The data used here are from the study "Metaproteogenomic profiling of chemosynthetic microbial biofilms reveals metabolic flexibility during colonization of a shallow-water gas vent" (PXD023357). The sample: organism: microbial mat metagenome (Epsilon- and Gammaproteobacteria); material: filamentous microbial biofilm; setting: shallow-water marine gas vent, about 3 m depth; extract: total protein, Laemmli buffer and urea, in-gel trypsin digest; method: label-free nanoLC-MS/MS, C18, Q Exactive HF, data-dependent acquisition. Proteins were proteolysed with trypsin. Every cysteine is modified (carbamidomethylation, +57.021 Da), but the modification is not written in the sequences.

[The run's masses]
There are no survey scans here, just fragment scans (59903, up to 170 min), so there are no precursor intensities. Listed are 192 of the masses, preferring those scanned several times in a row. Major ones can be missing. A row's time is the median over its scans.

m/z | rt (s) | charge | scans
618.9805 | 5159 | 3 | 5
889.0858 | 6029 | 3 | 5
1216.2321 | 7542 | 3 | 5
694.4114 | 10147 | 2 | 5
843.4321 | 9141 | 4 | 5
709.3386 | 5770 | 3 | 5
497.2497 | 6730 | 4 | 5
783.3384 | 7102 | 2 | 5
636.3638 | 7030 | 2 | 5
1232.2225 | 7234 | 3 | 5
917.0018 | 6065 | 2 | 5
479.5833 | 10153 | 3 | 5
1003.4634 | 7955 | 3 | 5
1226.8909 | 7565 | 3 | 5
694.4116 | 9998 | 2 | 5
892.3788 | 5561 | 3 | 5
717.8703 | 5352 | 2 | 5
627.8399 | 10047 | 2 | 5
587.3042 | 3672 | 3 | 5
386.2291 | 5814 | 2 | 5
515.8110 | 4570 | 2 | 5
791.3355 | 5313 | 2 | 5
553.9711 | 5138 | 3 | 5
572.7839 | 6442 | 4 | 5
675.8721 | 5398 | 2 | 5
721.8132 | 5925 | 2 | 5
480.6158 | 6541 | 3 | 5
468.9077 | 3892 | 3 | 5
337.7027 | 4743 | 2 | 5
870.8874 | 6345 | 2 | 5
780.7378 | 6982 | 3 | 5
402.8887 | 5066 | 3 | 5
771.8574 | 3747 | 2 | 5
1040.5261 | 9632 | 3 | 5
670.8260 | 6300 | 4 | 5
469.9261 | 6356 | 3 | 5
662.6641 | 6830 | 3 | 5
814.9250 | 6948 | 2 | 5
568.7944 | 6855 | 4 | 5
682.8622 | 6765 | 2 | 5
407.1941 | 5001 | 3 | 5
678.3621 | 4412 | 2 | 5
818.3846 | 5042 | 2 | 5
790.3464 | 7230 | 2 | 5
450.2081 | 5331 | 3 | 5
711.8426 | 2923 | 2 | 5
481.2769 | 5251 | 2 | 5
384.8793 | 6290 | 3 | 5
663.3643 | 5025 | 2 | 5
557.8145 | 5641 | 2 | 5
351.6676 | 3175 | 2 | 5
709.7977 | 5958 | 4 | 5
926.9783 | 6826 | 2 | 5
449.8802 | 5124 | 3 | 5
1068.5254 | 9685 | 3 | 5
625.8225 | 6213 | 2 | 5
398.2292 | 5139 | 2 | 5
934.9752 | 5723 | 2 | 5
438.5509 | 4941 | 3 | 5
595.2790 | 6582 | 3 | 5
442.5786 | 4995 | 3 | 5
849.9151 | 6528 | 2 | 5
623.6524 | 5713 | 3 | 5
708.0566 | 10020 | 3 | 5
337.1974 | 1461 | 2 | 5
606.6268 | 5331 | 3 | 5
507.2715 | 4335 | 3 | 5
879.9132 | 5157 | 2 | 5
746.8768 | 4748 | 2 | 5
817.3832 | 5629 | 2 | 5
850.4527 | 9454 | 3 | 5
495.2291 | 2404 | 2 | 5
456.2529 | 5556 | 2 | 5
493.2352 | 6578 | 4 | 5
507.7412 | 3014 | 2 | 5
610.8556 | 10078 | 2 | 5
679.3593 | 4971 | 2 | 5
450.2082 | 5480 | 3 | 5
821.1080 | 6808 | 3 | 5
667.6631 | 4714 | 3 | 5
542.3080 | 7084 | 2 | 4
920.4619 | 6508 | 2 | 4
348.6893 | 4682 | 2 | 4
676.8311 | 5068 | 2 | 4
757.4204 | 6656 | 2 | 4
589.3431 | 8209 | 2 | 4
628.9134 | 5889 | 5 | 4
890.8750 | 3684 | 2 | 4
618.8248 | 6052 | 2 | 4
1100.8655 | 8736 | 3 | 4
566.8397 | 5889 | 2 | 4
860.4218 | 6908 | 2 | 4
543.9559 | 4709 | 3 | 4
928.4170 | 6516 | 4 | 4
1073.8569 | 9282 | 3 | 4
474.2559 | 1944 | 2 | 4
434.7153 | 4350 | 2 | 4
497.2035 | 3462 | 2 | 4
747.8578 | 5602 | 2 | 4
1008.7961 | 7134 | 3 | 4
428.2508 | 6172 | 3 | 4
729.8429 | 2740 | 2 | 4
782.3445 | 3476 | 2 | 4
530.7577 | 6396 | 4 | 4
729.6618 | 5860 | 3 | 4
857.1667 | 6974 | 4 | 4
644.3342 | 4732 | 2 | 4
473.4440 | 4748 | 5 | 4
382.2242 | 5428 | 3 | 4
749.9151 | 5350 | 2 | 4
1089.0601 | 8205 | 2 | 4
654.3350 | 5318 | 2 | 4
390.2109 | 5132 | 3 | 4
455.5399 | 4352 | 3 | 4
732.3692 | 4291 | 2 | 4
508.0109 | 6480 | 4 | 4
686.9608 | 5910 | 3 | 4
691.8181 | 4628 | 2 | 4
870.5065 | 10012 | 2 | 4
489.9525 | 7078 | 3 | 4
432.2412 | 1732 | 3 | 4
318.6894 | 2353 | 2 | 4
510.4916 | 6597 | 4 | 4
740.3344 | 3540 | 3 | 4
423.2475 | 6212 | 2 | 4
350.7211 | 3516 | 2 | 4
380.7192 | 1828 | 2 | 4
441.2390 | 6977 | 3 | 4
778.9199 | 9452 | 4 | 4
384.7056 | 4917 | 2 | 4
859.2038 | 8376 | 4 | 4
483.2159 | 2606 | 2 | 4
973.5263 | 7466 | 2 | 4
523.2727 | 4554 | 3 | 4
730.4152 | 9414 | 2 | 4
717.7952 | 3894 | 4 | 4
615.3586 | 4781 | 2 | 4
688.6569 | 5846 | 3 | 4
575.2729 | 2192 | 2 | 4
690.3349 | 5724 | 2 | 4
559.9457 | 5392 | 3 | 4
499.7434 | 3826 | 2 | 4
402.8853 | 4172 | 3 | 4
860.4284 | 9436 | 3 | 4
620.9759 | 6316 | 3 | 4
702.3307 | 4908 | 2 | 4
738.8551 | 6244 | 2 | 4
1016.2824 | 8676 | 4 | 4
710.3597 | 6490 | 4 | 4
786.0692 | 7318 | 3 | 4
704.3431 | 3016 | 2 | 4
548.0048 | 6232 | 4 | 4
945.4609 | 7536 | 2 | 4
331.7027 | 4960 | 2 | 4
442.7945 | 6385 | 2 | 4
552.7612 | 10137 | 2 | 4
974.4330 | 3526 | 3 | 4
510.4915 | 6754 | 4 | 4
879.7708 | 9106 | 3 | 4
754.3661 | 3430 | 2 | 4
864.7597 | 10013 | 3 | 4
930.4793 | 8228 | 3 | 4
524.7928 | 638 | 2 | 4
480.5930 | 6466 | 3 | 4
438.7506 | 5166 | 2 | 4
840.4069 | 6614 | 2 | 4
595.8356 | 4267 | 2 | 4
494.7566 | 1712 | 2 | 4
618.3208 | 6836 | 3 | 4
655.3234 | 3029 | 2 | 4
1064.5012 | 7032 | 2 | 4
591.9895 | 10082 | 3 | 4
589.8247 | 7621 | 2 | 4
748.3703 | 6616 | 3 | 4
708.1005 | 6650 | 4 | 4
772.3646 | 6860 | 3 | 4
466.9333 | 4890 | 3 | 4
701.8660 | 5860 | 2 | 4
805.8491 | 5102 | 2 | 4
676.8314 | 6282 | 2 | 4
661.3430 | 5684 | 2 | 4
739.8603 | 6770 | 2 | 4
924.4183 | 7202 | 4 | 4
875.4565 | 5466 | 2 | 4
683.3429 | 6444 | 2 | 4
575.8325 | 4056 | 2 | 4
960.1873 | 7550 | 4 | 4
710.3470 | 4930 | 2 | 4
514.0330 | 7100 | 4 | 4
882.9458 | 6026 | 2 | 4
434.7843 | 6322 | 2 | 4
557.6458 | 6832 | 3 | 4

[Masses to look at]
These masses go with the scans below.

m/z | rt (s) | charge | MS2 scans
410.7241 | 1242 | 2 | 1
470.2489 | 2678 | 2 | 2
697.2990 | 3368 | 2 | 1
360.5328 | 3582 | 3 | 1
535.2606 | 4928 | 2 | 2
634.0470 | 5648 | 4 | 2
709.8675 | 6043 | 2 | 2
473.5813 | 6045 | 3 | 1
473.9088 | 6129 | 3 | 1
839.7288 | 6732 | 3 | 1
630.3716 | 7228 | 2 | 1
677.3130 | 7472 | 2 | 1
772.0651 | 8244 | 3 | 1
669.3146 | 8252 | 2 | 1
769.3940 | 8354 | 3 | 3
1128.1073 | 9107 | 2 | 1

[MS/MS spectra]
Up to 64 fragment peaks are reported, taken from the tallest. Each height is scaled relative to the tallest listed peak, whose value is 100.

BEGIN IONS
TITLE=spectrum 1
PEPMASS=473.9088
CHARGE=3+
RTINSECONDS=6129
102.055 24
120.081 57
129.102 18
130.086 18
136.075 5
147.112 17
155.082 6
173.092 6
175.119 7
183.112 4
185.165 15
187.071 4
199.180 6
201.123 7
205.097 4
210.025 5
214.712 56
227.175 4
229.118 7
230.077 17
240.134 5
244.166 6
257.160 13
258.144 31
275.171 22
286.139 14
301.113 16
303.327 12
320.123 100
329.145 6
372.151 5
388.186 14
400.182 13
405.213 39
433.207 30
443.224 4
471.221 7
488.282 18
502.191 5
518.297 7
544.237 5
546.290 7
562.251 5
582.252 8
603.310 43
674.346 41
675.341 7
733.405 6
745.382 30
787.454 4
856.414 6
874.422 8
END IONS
Fragment annotation: [(147.112, "y1+ +K"), (275.171, "y2+ +Q"), (488.282, "y4+ +NV"), (603.310, "y5+ +D"), (674.346, "y6+ +A"), (745.382, "y7+ +A"), (874.422, "y8+ +E"), (205.097, "b2+ +FG"), (320.123, "b3+ +N[Deamidated]"), (433.207, "b4+ +L"), (546.290, "b5+ +I"), (129.102, "y1-H2O+"), (130.086, "y1-NH3+"), (257.160, "y2-H2O+"), (258.144, "y2-NH3+"), (856.414, "y8-H2O+"), (405.213, "a4+"), (518.297, "a5+"), (187.071, "internal AD"), (199.180, "internal LI-CO"), (201.123, "internal N[Deamidated]L-CO"), (227.175, "internal LI"), (229.118, "internal N[Deamidated]L"), (230.077, "internal DN"), (286.139, "internal GN[Deamidated]L"), (301.113, "internal ADN"), (329.145, "internal DNV"), (372.151, "internal AADN"), (400.182, "internal ADNV"), (102.055, "imm. E"), (120.081, "imm. F")]
Possible identities:
1. FGN[Deamidated]LIEAADNVQK (prob. 99%)

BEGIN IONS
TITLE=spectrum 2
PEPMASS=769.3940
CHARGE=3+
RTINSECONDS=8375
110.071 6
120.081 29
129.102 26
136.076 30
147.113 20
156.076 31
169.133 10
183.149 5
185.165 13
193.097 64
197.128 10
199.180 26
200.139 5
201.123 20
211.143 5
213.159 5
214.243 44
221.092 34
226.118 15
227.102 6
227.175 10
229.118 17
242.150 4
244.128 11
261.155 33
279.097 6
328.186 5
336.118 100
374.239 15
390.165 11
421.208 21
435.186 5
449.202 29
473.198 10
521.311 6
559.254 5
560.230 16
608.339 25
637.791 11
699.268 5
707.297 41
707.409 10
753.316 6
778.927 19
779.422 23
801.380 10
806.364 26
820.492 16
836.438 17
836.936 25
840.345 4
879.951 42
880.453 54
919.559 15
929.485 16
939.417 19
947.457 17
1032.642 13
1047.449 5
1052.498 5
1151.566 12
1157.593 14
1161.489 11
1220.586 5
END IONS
Fragment annotation: [(147.113, "y1+ +K"), (261.155, "y2+ +N"), (374.239, "y3+ +L"), (521.311, "y4+ +F"), (608.339, "y5+ +S"), (707.409, "y6+ +V"), (820.492, "y7+ +L"), (919.559, "y8+ +V"), (1032.642, "y9+ +L"), (778.927, "y14++"), (836.438, "y15++ +N[Deamidated]"), (879.951, "y16++ +S"), (929.485, "y17++ +V"), (221.092, "b2+ +GY"), (336.118, "b3+ +D"), (449.202, "b4+ +L"), (129.102, "y1-H2O+"), (244.128, "y2-NH3+"), (193.097, "a2+"), (421.208, "a4+"), (185.165, "internal LV-CO"), (201.123, "internal DL-CO"), (213.159, "internal LV"), (229.118, "internal DL"), (279.097, "internal YD"), (328.186, "internal DLV"), (110.071, "imm. H"), (120.081, "imm. F"), (136.076, "imm. Y"), (779.422, "y14++ M+1"), (836.936, "y15++ M+1"), (880.453, "y16++ M+1")]
Possible identities:
1. GYDLVSN[Deamidated]GTDNHLVLVSFLNK (prob. 80%)
2. GYDLVSNGTDN[Deamidated]HLVLVSFLNK (prob. 15%)

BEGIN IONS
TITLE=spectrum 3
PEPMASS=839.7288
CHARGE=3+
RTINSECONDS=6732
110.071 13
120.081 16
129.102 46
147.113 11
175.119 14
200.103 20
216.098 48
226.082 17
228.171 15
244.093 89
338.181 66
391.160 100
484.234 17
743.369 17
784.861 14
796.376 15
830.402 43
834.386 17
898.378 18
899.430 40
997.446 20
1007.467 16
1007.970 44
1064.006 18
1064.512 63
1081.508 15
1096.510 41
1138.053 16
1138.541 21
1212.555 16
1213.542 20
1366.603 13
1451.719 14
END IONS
Fragment annotation: [(175.119, "y1+ +R"), (338.181, "y2+ +Y"), (743.369, "y5+ +YLE"), (830.402, "y6+ +S"), (484.234, "y7++ +H"), (1081.508, "y8+ +N"), (784.861, "y13++"), (899.430, "y15++ +TK"), (1007.467, "y17++ +TD"), (1064.006, "y18++ +L"), (244.093, "b2+ +NE"), (391.160, "b3+ +F"), (226.082, "b2-H2O+"), (216.098, "a2+"), (110.071, "imm. H"), (120.081, "imm. F")]
Possible identities:
1. NEFLTDTKGEGIMNHSYLEYR (prob. 99%)

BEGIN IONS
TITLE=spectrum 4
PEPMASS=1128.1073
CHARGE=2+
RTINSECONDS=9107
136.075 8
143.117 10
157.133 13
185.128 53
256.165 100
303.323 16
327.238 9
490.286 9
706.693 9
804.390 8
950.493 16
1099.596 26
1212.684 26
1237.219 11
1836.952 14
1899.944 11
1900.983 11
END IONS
Fragment annotation: no assignments
Possible identities: no peptide assigned

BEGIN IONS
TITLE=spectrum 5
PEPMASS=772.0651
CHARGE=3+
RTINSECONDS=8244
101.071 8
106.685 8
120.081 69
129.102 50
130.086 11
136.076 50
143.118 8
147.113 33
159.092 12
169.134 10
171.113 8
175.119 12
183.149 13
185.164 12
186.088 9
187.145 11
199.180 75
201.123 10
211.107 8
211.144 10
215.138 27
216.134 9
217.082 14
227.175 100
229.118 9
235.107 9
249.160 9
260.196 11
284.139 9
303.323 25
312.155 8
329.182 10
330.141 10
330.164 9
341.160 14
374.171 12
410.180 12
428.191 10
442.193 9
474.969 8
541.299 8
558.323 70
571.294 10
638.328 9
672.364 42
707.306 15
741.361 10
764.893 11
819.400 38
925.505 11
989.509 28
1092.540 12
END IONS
Fragment annotation: [(147.113, "y1+ +K"), (260.196, "y2+ +L"), (558.323, "y5+ +PSN"), (672.364, "y6+ +N"), (819.400, "y7+ +M[Oxidation]"), (989.509, "y9+ +GL"), (764.893, "y15++"), (227.175, "b2+ +IL"), (129.102, "y1-H2O+"), (130.086, "y1-NH3+"), (541.299, "y5-NH3+"), (925.505, "y9-CH4SO+"), (199.180, "a2+"), (143.118, "internal IG-CO"), (171.113, "internal IG"), (183.149, "internal PI-CO"), (186.088, "internal GQ"), (211.144, "internal PI"), (284.139, "internal PW"), (330.141, "internal GSGQ"), (341.160, "internal PWG"), (428.191, "internal PWGS"), (638.328, "internal PWGSPI"), (101.071, "imm. Q"), (159.092, "imm. W")]
Possible identities:
1. ILMPWGSPIGSGQGLM[Oxidation]NPSNLK isolated at M+1 (prob. 90%)

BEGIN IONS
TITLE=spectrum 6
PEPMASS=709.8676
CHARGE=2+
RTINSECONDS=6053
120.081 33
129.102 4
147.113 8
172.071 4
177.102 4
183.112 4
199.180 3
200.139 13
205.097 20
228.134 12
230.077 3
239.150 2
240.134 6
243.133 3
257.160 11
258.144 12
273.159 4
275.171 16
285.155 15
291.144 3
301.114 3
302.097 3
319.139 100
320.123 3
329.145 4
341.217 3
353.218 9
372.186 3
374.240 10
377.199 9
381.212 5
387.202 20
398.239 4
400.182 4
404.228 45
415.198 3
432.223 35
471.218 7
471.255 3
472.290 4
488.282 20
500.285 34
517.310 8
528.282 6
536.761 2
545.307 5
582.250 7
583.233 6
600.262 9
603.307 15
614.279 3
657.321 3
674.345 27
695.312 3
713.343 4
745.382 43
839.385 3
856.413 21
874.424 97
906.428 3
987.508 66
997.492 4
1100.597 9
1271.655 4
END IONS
Compared with scan 1, this peptide measures about 0.98 Da lighter. Recurring here: scan 1's b2+, y1+, y2+, y4+, y5+ and y8+. Shifted by that mass: scan 1's b3+ to 319.139, b4+ to 432.223, b5+ to 545.307.
Fragment annotation: [(147.113, "y1+ +K"), (275.171, "y2+ +Q"), (374.240, "y3+ +V"), (488.282, "y4+ +N"), (603.307, "y5+ +D"), (874.424, "y8+ +EAA"), (987.508, "y9+ +I"), (1100.597, "y10+ +L"), (1271.655, "y12+ +GN"), (205.097, "b2+ +FG"), (319.139, "b3+ +N"), (432.223, "b4+ +L"), (545.307, "b5+ +I"), (674.345, "b6+ +E"), (745.382, "b7+ +A"), (129.102, "y1-H2O+"), (257.160, "y2-H2O+"), (258.144, "y2-NH3+"), (471.255, "y4-NH3+"), (856.413, "y8-H2O+"), (415.198, "b4-NH3+"), (528.282, "b5-NH3+"), (657.321, "b6-NH3+"), (177.102, "a2+"), (291.144, "a3+"), (404.228, "a4+"), (517.310, "a5+"), (172.071, "internal GN"), (200.139, "internal NL-CO"), (228.134, "internal NL"), (230.077, "internal DN"), (243.133, "internal IE"), (285.155, "internal GNL"), (301.114, "internal ADN"), (329.145, "internal DNV"), (341.217, "internal NLI"), (398.239, "internal GNLI"), (400.182, "internal ADNV"), (120.081, "imm. F")]
Possible identities:
1. FGNLIEAADNVQK (prob. 99%)

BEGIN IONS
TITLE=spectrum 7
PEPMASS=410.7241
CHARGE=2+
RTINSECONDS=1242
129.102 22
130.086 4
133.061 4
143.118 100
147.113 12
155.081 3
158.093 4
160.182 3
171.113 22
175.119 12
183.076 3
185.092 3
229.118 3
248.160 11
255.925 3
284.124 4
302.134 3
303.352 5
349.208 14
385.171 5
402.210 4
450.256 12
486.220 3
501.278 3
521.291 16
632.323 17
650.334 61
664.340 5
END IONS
Fragment annotation: [(147.113, "y1+ +K"), (248.160, "y2+ +T"), (349.208, "y3+ +T"), (450.256, "y4+ +T"), (521.291, "y5+ +A"), (650.334, "y6+ +E"), (171.113, "b2+ +AV"), (129.102, "y1-H2O+"), (130.086, "y1-NH3+"), (632.323, "y6-H2O+"), (143.118, "a2+"), (402.210, "prec-NH3++"), (229.118, "internal VE"), (284.124, "internal EAT-H2O"), (302.134, "internal EAT")]
Possible identities:
1. AVEATTTK (prob. 95%)

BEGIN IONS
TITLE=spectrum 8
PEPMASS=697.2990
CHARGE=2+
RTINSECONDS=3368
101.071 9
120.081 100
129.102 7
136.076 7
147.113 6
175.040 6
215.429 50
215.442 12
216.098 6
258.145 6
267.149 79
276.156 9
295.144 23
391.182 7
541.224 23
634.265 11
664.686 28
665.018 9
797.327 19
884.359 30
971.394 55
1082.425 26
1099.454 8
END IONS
Fragment annotation: [(147.113, "y1+ +K"), (276.156, "y2+ +E"), (391.182, "y3+ +D"), (634.265, "y5+ +DQ"), (797.327, "y6+ +Y"), (884.359, "y7+ +S"), (971.394, "y8+ +S"), (1099.454, "y9+ +Q"), (295.144, "b2+ +FF"), (129.102, "y1-H2O+"), (258.145, "y2-H2O+"), (1082.425, "y9-NH3+"), (541.224, "y9-H2O++"), (267.149, "a2+"), (216.098, "internal QS"), (101.071, "imm. Q"), (120.081, "imm. F"), (136.076, "imm. Y")]
Possible identities:
1. FFQSSYDQDEK (prob. 99%)

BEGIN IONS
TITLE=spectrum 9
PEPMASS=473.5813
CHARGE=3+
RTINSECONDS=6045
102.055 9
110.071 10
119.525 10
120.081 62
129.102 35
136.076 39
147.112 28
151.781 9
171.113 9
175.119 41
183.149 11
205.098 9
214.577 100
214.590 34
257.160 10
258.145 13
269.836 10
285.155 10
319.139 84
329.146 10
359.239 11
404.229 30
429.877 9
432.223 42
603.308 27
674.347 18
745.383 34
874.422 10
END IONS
Same neutral mass as scan 6, in a different charge state and at about the same time. Recurring here: that scan's b2+, b3+, b4+, b6+, b7+, y1+, y5+ and y8+.
Fragment annotation: [(147.112, "y1+ +K"), (603.308, "y5+"), (874.422, "y8+ +EAA"), (205.098, "b2+ +FG"), (319.139, "b3+ +N"), (432.223, "b4+ +L"), (674.347, "b6+ +IE"), (745.383, "b7+ +A"), (129.102, "y1-H2O+"), (257.160, "y2-H2O+"), (258.145, "y2-NH3+"), (404.229, "a4+"), (285.155, "internal GNL"), (329.146, "internal DNV"), (102.055, "imm. E"), (120.081, "imm. F")]
Possible identities:
1. FGNLIEAADNVQK (prob. 99%)

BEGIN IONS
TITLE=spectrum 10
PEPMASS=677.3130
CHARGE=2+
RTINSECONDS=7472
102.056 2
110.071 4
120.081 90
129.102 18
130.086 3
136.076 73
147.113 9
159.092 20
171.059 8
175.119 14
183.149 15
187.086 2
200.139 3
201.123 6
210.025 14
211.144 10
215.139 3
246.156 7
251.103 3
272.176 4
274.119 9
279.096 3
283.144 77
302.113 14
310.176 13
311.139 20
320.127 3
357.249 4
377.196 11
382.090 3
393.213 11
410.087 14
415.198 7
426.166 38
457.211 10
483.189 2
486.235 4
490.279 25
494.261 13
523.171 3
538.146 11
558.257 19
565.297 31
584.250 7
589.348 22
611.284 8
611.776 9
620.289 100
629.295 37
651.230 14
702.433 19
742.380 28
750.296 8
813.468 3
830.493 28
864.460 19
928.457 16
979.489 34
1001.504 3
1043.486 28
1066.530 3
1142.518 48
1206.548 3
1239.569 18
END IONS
Fragment annotation: [(147.113, "y1+ +K"), (310.176, "y2+ +Y"), (457.211, "y3+ +M[Oxidation]"), (558.257, "y4+ +T"), (629.295, "y5+ +A"), (742.380, "y6+ +I"), (928.457, "y7+ +W"), (1043.486, "y8+ +D"), (1206.548, "y9+ +Y"), (311.139, "b2+ +FY"), (426.166, "b3+ +D"), (129.102, "y1-H2O+"), (130.086, "y1-NH3+"), (393.213, "y3-CH4SO+"), (494.261, "y4-CH4SO+"), (565.297, "y5-CH4SO+"), (611.284, "y5-H2O+"), (864.460, "y7-CH4SO+"), (979.489, "y8-CH4SO+"), (283.144, "a2+"), (251.103, "internal YD-CO"), (274.119, "internal DW-CO"), (279.096, "internal YD"), (302.113, "internal DW"), (320.127, "internal ATM[Oxidation]"), (415.198, "internal DWI"), (483.189, "internal ATM[Oxidation]Y"), (486.235, "internal DWIA"), (120.081, "imm. F"), (136.076, "imm. Y"), (159.092, "imm. W")]
Possible identities:
1. FYDWIATM[Oxidation]YK (prob. 99%)

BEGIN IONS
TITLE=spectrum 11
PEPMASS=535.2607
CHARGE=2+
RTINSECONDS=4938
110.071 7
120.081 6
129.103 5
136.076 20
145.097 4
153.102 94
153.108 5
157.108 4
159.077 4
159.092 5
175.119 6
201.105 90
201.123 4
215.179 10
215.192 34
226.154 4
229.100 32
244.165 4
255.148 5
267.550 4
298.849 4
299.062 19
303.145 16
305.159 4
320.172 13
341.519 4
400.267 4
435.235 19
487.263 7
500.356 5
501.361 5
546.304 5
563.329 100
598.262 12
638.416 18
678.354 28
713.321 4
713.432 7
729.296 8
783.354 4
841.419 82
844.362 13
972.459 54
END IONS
Fragment annotation: [(244.165, "y2+ +PK"), (400.267, "y3+ +R"), (563.329, "y4+ +Y"), (678.354, "y5+ +D"), (841.419, "y6+ +Y"), (972.459, "y7+ +M"), (229.100, "b2+ +PM"), (129.103, "y1-H2O+"), (226.154, "y2-H2O+"), (546.304, "y4-NH3+"), (201.105, "a2+"), (320.172, "internal YR"), (598.262, "internal YDYR"), (136.076, "imm. Y")]
Possible identities:
1. PMYDYRPK (prob. 99%)

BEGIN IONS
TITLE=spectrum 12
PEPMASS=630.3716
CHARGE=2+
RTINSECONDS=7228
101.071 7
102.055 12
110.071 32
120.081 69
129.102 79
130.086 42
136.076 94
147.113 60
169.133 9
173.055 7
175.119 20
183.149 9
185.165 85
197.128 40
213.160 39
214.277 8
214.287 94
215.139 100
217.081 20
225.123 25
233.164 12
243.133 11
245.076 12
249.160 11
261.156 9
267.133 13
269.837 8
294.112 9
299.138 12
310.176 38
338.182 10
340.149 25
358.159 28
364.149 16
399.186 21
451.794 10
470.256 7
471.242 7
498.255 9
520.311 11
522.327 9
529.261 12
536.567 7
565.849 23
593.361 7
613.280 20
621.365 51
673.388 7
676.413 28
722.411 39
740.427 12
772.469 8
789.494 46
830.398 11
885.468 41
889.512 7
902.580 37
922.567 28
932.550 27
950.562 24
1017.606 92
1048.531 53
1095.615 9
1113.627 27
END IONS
Fragment annotation: [(147.113, "y1+ +K"), (310.176, "y2+ +Y"), (520.311, "y4+ +PI"), (676.413, "y5+ +R"), (789.494, "y6+ +L"), (902.580, "y7+ +L"), (451.794, "y7++"), (1017.606, "y8+ +D"), (565.849, "y9++ +L"), (243.133, "b2+ +EL"), (358.159, "b3+ +D"), (471.242, "b4+ +L"), (740.427, "b6+ +LR"), (950.562, "b8+ +PI"), (1113.627, "b9+ +Y"), (129.102, "y1-H2O+"), (130.086, "y1-NH3+"), (772.469, "y6-NH3+"), (225.123, "b2-H2O+"), (340.149, "b3-H2O+"), (722.411, "b6-H2O+"), (932.550, "b8-H2O+"), (1095.615, "b9-H2O+"), (102.055, "a1+"), (215.139, "a2+"), (922.567, "a8+"), (621.365, "prec-H2O++"), (136.076, "imm. Y")]
Possible identities:
1. ELDLLRPIYK (prob. 99%)

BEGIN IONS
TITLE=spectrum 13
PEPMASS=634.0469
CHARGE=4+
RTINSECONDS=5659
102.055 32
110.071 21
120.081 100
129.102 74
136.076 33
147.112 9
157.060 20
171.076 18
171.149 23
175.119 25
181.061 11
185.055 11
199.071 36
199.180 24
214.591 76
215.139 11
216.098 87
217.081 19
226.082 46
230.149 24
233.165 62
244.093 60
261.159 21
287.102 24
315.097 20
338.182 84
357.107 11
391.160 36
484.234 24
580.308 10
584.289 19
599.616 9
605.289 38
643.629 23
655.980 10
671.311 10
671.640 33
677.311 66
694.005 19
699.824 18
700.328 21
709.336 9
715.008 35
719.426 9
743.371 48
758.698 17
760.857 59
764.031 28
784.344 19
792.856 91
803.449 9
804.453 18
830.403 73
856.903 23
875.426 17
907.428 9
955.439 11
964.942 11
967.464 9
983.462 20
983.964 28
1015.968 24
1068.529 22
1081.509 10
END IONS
Relative to scan 3, the neutral mass is about 15.99 Da heavier. Shared peaks include scan 3's b2+, b3+, y1+, y2+, y5+, y6+, y7++ and y8+. Shifted by that mass, divided by the ion's charge: that scan's y13++ to 792.856, y15++ to 907.428.
Fragment annotation: [(175.119, "y1+ +R"), (338.182, "y2+ +Y"), (580.308, "y4+ +LE"), (743.371, "y5+ +Y"), (830.403, "y6+ +S"), (967.464, "y7+ +H"), (484.234, "y7++"), (1081.509, "y8+ +N"), (671.311, "y10++ +IM[Oxidation]"), (699.824, "y11++ +G"), (792.856, "y13++ +GE"), (856.903, "y14++ +K"), (907.428, "y15++ +T"), (964.942, "y16++ +D"), (643.629, "y16+++"), (677.311, "y17+++ +T"), (715.008, "y18+++ +L"), (764.031, "y19+++ +F"), (244.093, "b2+ +NE"), (391.160, "b3+ +F"), (605.289, "b5+ +LT"), (760.857, "y13-CH4SO++"), (784.344, "y13-NH3++"), (875.426, "y15-CH4SO++"), (226.082, "b2-H2O+"), (216.098, "a2+"), (199.071, "internal TD-H2O"), (215.139, "internal LT"), (217.081, "internal TD"), (230.149, "internal TK"), (233.165, "internal FL-CO"), (261.159, "internal FL"), (102.055, "imm. E"), (110.071, "imm. H"), (120.081, "imm. F"), (136.076, "imm. Y"), (700.328, "y11++ M+1")]
Possible identities:
1. NEFLTDTKGEGIM[Oxidation]NHSYLEYR (prob. 99%)

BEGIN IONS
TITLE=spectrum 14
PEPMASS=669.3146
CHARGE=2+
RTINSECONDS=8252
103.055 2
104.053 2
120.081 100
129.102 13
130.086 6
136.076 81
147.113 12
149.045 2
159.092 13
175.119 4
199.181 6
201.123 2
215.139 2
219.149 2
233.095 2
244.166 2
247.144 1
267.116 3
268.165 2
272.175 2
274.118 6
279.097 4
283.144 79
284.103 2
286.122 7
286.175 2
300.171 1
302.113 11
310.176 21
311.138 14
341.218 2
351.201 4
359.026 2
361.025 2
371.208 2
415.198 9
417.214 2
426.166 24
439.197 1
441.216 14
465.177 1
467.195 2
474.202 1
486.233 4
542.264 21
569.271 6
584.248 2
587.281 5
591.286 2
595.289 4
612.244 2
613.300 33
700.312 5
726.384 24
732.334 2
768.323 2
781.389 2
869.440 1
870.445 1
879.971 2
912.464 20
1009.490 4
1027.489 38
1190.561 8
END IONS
Compared with scan 10, this peptide measures about 16.00 Da lighter. The peaks in common include that scan's b2+, b3+, y1+ and y2+. Moved by the same mass: that scan's y3+ to 441.216, y4+ to 542.264, y5+ to 613.300, y6+ to 726.384, y7+ to 912.464.
Fragment annotation: [(147.113, "y1+ +K"), (310.176, "y2+ +Y"), (441.216, "y3+ +M"), (542.264, "y4+ +T"), (613.300, "y5+ +A"), (726.384, "y6+ +I"), (912.464, "y7+ +W"), (1027.489, "y8+ +D"), (1190.561, "y9+ +Y"), (311.138, "b2+ +FY"), (426.166, "b3+ +D"), (612.244, "b4+ +W"), (129.102, "y1-H2O+"), (130.086, "y1-NH3+"), (595.289, "y5-H2O+"), (1009.490, "y8-H2O+"), (283.144, "a2+"), (584.248, "a4+"), (233.095, "internal TM"), (268.165, "internal IAT-H2O"), (272.175, "internal WI-CO"), (274.118, "internal DW-CO"), (279.097, "internal YD"), (286.175, "internal IAT"), (300.171, "internal WI"), (302.113, "internal DW"), (371.208, "internal WIA"), (415.198, "internal DWI"), (417.214, "internal IATM"), (465.177, "internal YDW"), (467.195, "internal ATMY"), (486.233, "internal DWIA"), (104.053, "imm. M"), (120.081, "imm. F"), (136.076, "imm. Y"), (159.092, "imm. W")]
Possible identities:
1. FYDWIATMYK (prob. 99%)

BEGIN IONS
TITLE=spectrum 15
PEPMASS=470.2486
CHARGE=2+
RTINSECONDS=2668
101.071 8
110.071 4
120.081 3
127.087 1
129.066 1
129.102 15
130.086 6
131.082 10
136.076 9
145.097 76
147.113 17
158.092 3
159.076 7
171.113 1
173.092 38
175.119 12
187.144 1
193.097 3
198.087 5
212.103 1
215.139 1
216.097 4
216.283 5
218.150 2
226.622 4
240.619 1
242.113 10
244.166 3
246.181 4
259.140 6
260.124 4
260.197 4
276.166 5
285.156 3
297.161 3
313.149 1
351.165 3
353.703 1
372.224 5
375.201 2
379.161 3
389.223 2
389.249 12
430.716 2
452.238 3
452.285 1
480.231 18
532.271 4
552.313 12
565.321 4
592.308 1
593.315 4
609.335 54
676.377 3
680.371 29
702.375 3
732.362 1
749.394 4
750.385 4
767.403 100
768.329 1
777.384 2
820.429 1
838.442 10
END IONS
Fragment annotation: [(175.119, "y1+ +R"), (276.166, "y2+ +T"), (389.249, "y3+ +L"), (552.313, "y4+ +Y"), (609.335, "y5+ +G"), (680.371, "y6+ +A"), (767.403, "y7+ +S"), (838.442, "y8+ +A"), (173.092, "b2+ +TA"), (260.124, "b3+ +S"), (158.092, "y1-NH3+"), (259.140, "y2-NH3+"), (372.224, "y3-NH3+"), (592.308, "y5-NH3+"), (749.394, "y7-H2O+"), (375.201, "y7-H2O++"), (820.429, "y8-H2O+"), (242.113, "b3-H2O+"), (313.149, "b4-H2O+"), (145.097, "a2+"), (101.071, "internal AG-CO"), (129.066, "internal AG"), (131.082, "internal AS-CO"), (159.076, "internal AS"), (187.144, "internal LT-CO"), (198.087, "internal SAG-H2O"), (215.139, "internal LT"), (216.097, "internal SAG"), (379.161, "internal SAGY"), (136.076, "imm. Y")]
Possible identities:
1. TASAGYLTR (prob. 99%)
Further peaks fit a co-eluting peptide: GREHILAVGQEAK, charge 3, m/z 469.93; its peaks: y1+ 147.113, y2+ 218.150, b4+ 480.231, y5+ 532.271, b5+ 593.315, y7+ 702.375

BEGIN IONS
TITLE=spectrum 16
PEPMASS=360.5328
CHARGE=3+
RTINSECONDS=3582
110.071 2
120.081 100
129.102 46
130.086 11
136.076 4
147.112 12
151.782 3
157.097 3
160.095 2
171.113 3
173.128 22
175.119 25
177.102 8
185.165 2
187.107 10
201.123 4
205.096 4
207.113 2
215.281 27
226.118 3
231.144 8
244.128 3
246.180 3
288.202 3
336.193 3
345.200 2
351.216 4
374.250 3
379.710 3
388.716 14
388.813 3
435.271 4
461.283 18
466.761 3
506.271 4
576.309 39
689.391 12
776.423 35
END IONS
Fragment annotation: [(175.119, "y1+ +R"), (374.250, "y3+ +AK"), (461.283, "y4+ +S"), (231.144, "y4++"), (576.309, "y5+ +D"), (689.391, "y6+ +L"), (345.200, "y6++"), (776.423, "y7+ +S"), (388.716, "y7++"), (466.761, "y9++ +GV"), (205.096, "b2+ +FG"), (336.193, "y6-H2O++"), (379.710, "y7-H2O++"), (177.102, "a2+"), (129.102, "internal GV-CO"), (157.097, "internal GV"), (173.128, "internal SL-CO"), (187.107, "internal VS"), (201.123, "internal SL"), (226.118, "internal GVS-H2O"), (244.128, "internal GVS"), (120.081, "imm. F")]
Possible identities:
1. FGVSLDSAKR (prob. 99%)

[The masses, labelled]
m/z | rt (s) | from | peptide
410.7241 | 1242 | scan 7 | AVEATTTK
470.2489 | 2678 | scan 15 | TASAGYLTR
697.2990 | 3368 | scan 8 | FFQSSYDQDEK
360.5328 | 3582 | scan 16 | FGVSLDSAKR
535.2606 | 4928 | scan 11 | PMYDYRPK
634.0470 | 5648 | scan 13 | NEFLTDTKGEGIM[Oxidation]NHSYLEYR
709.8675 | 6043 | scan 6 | FGNLIEAADNVQK
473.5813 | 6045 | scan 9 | FGNLIEAADNVQK
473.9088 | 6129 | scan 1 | FGN[Deamidated]LIEAADNVQK
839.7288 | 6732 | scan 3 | NEFLTDTKGEGIMNHSYLEYR
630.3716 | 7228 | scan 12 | ELDLLRPIYK
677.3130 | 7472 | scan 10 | FYDWIATM[Oxidation]YK
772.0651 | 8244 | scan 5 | ILMPWGSPIGSGQGLM[Oxidation]NPSNLK isolated at M+1
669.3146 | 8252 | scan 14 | FYDWIATMYK
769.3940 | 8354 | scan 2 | GYDLVSN[Deamidated]GTDNHLVLVSFLNK (site uncertain)
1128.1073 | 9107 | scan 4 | unknown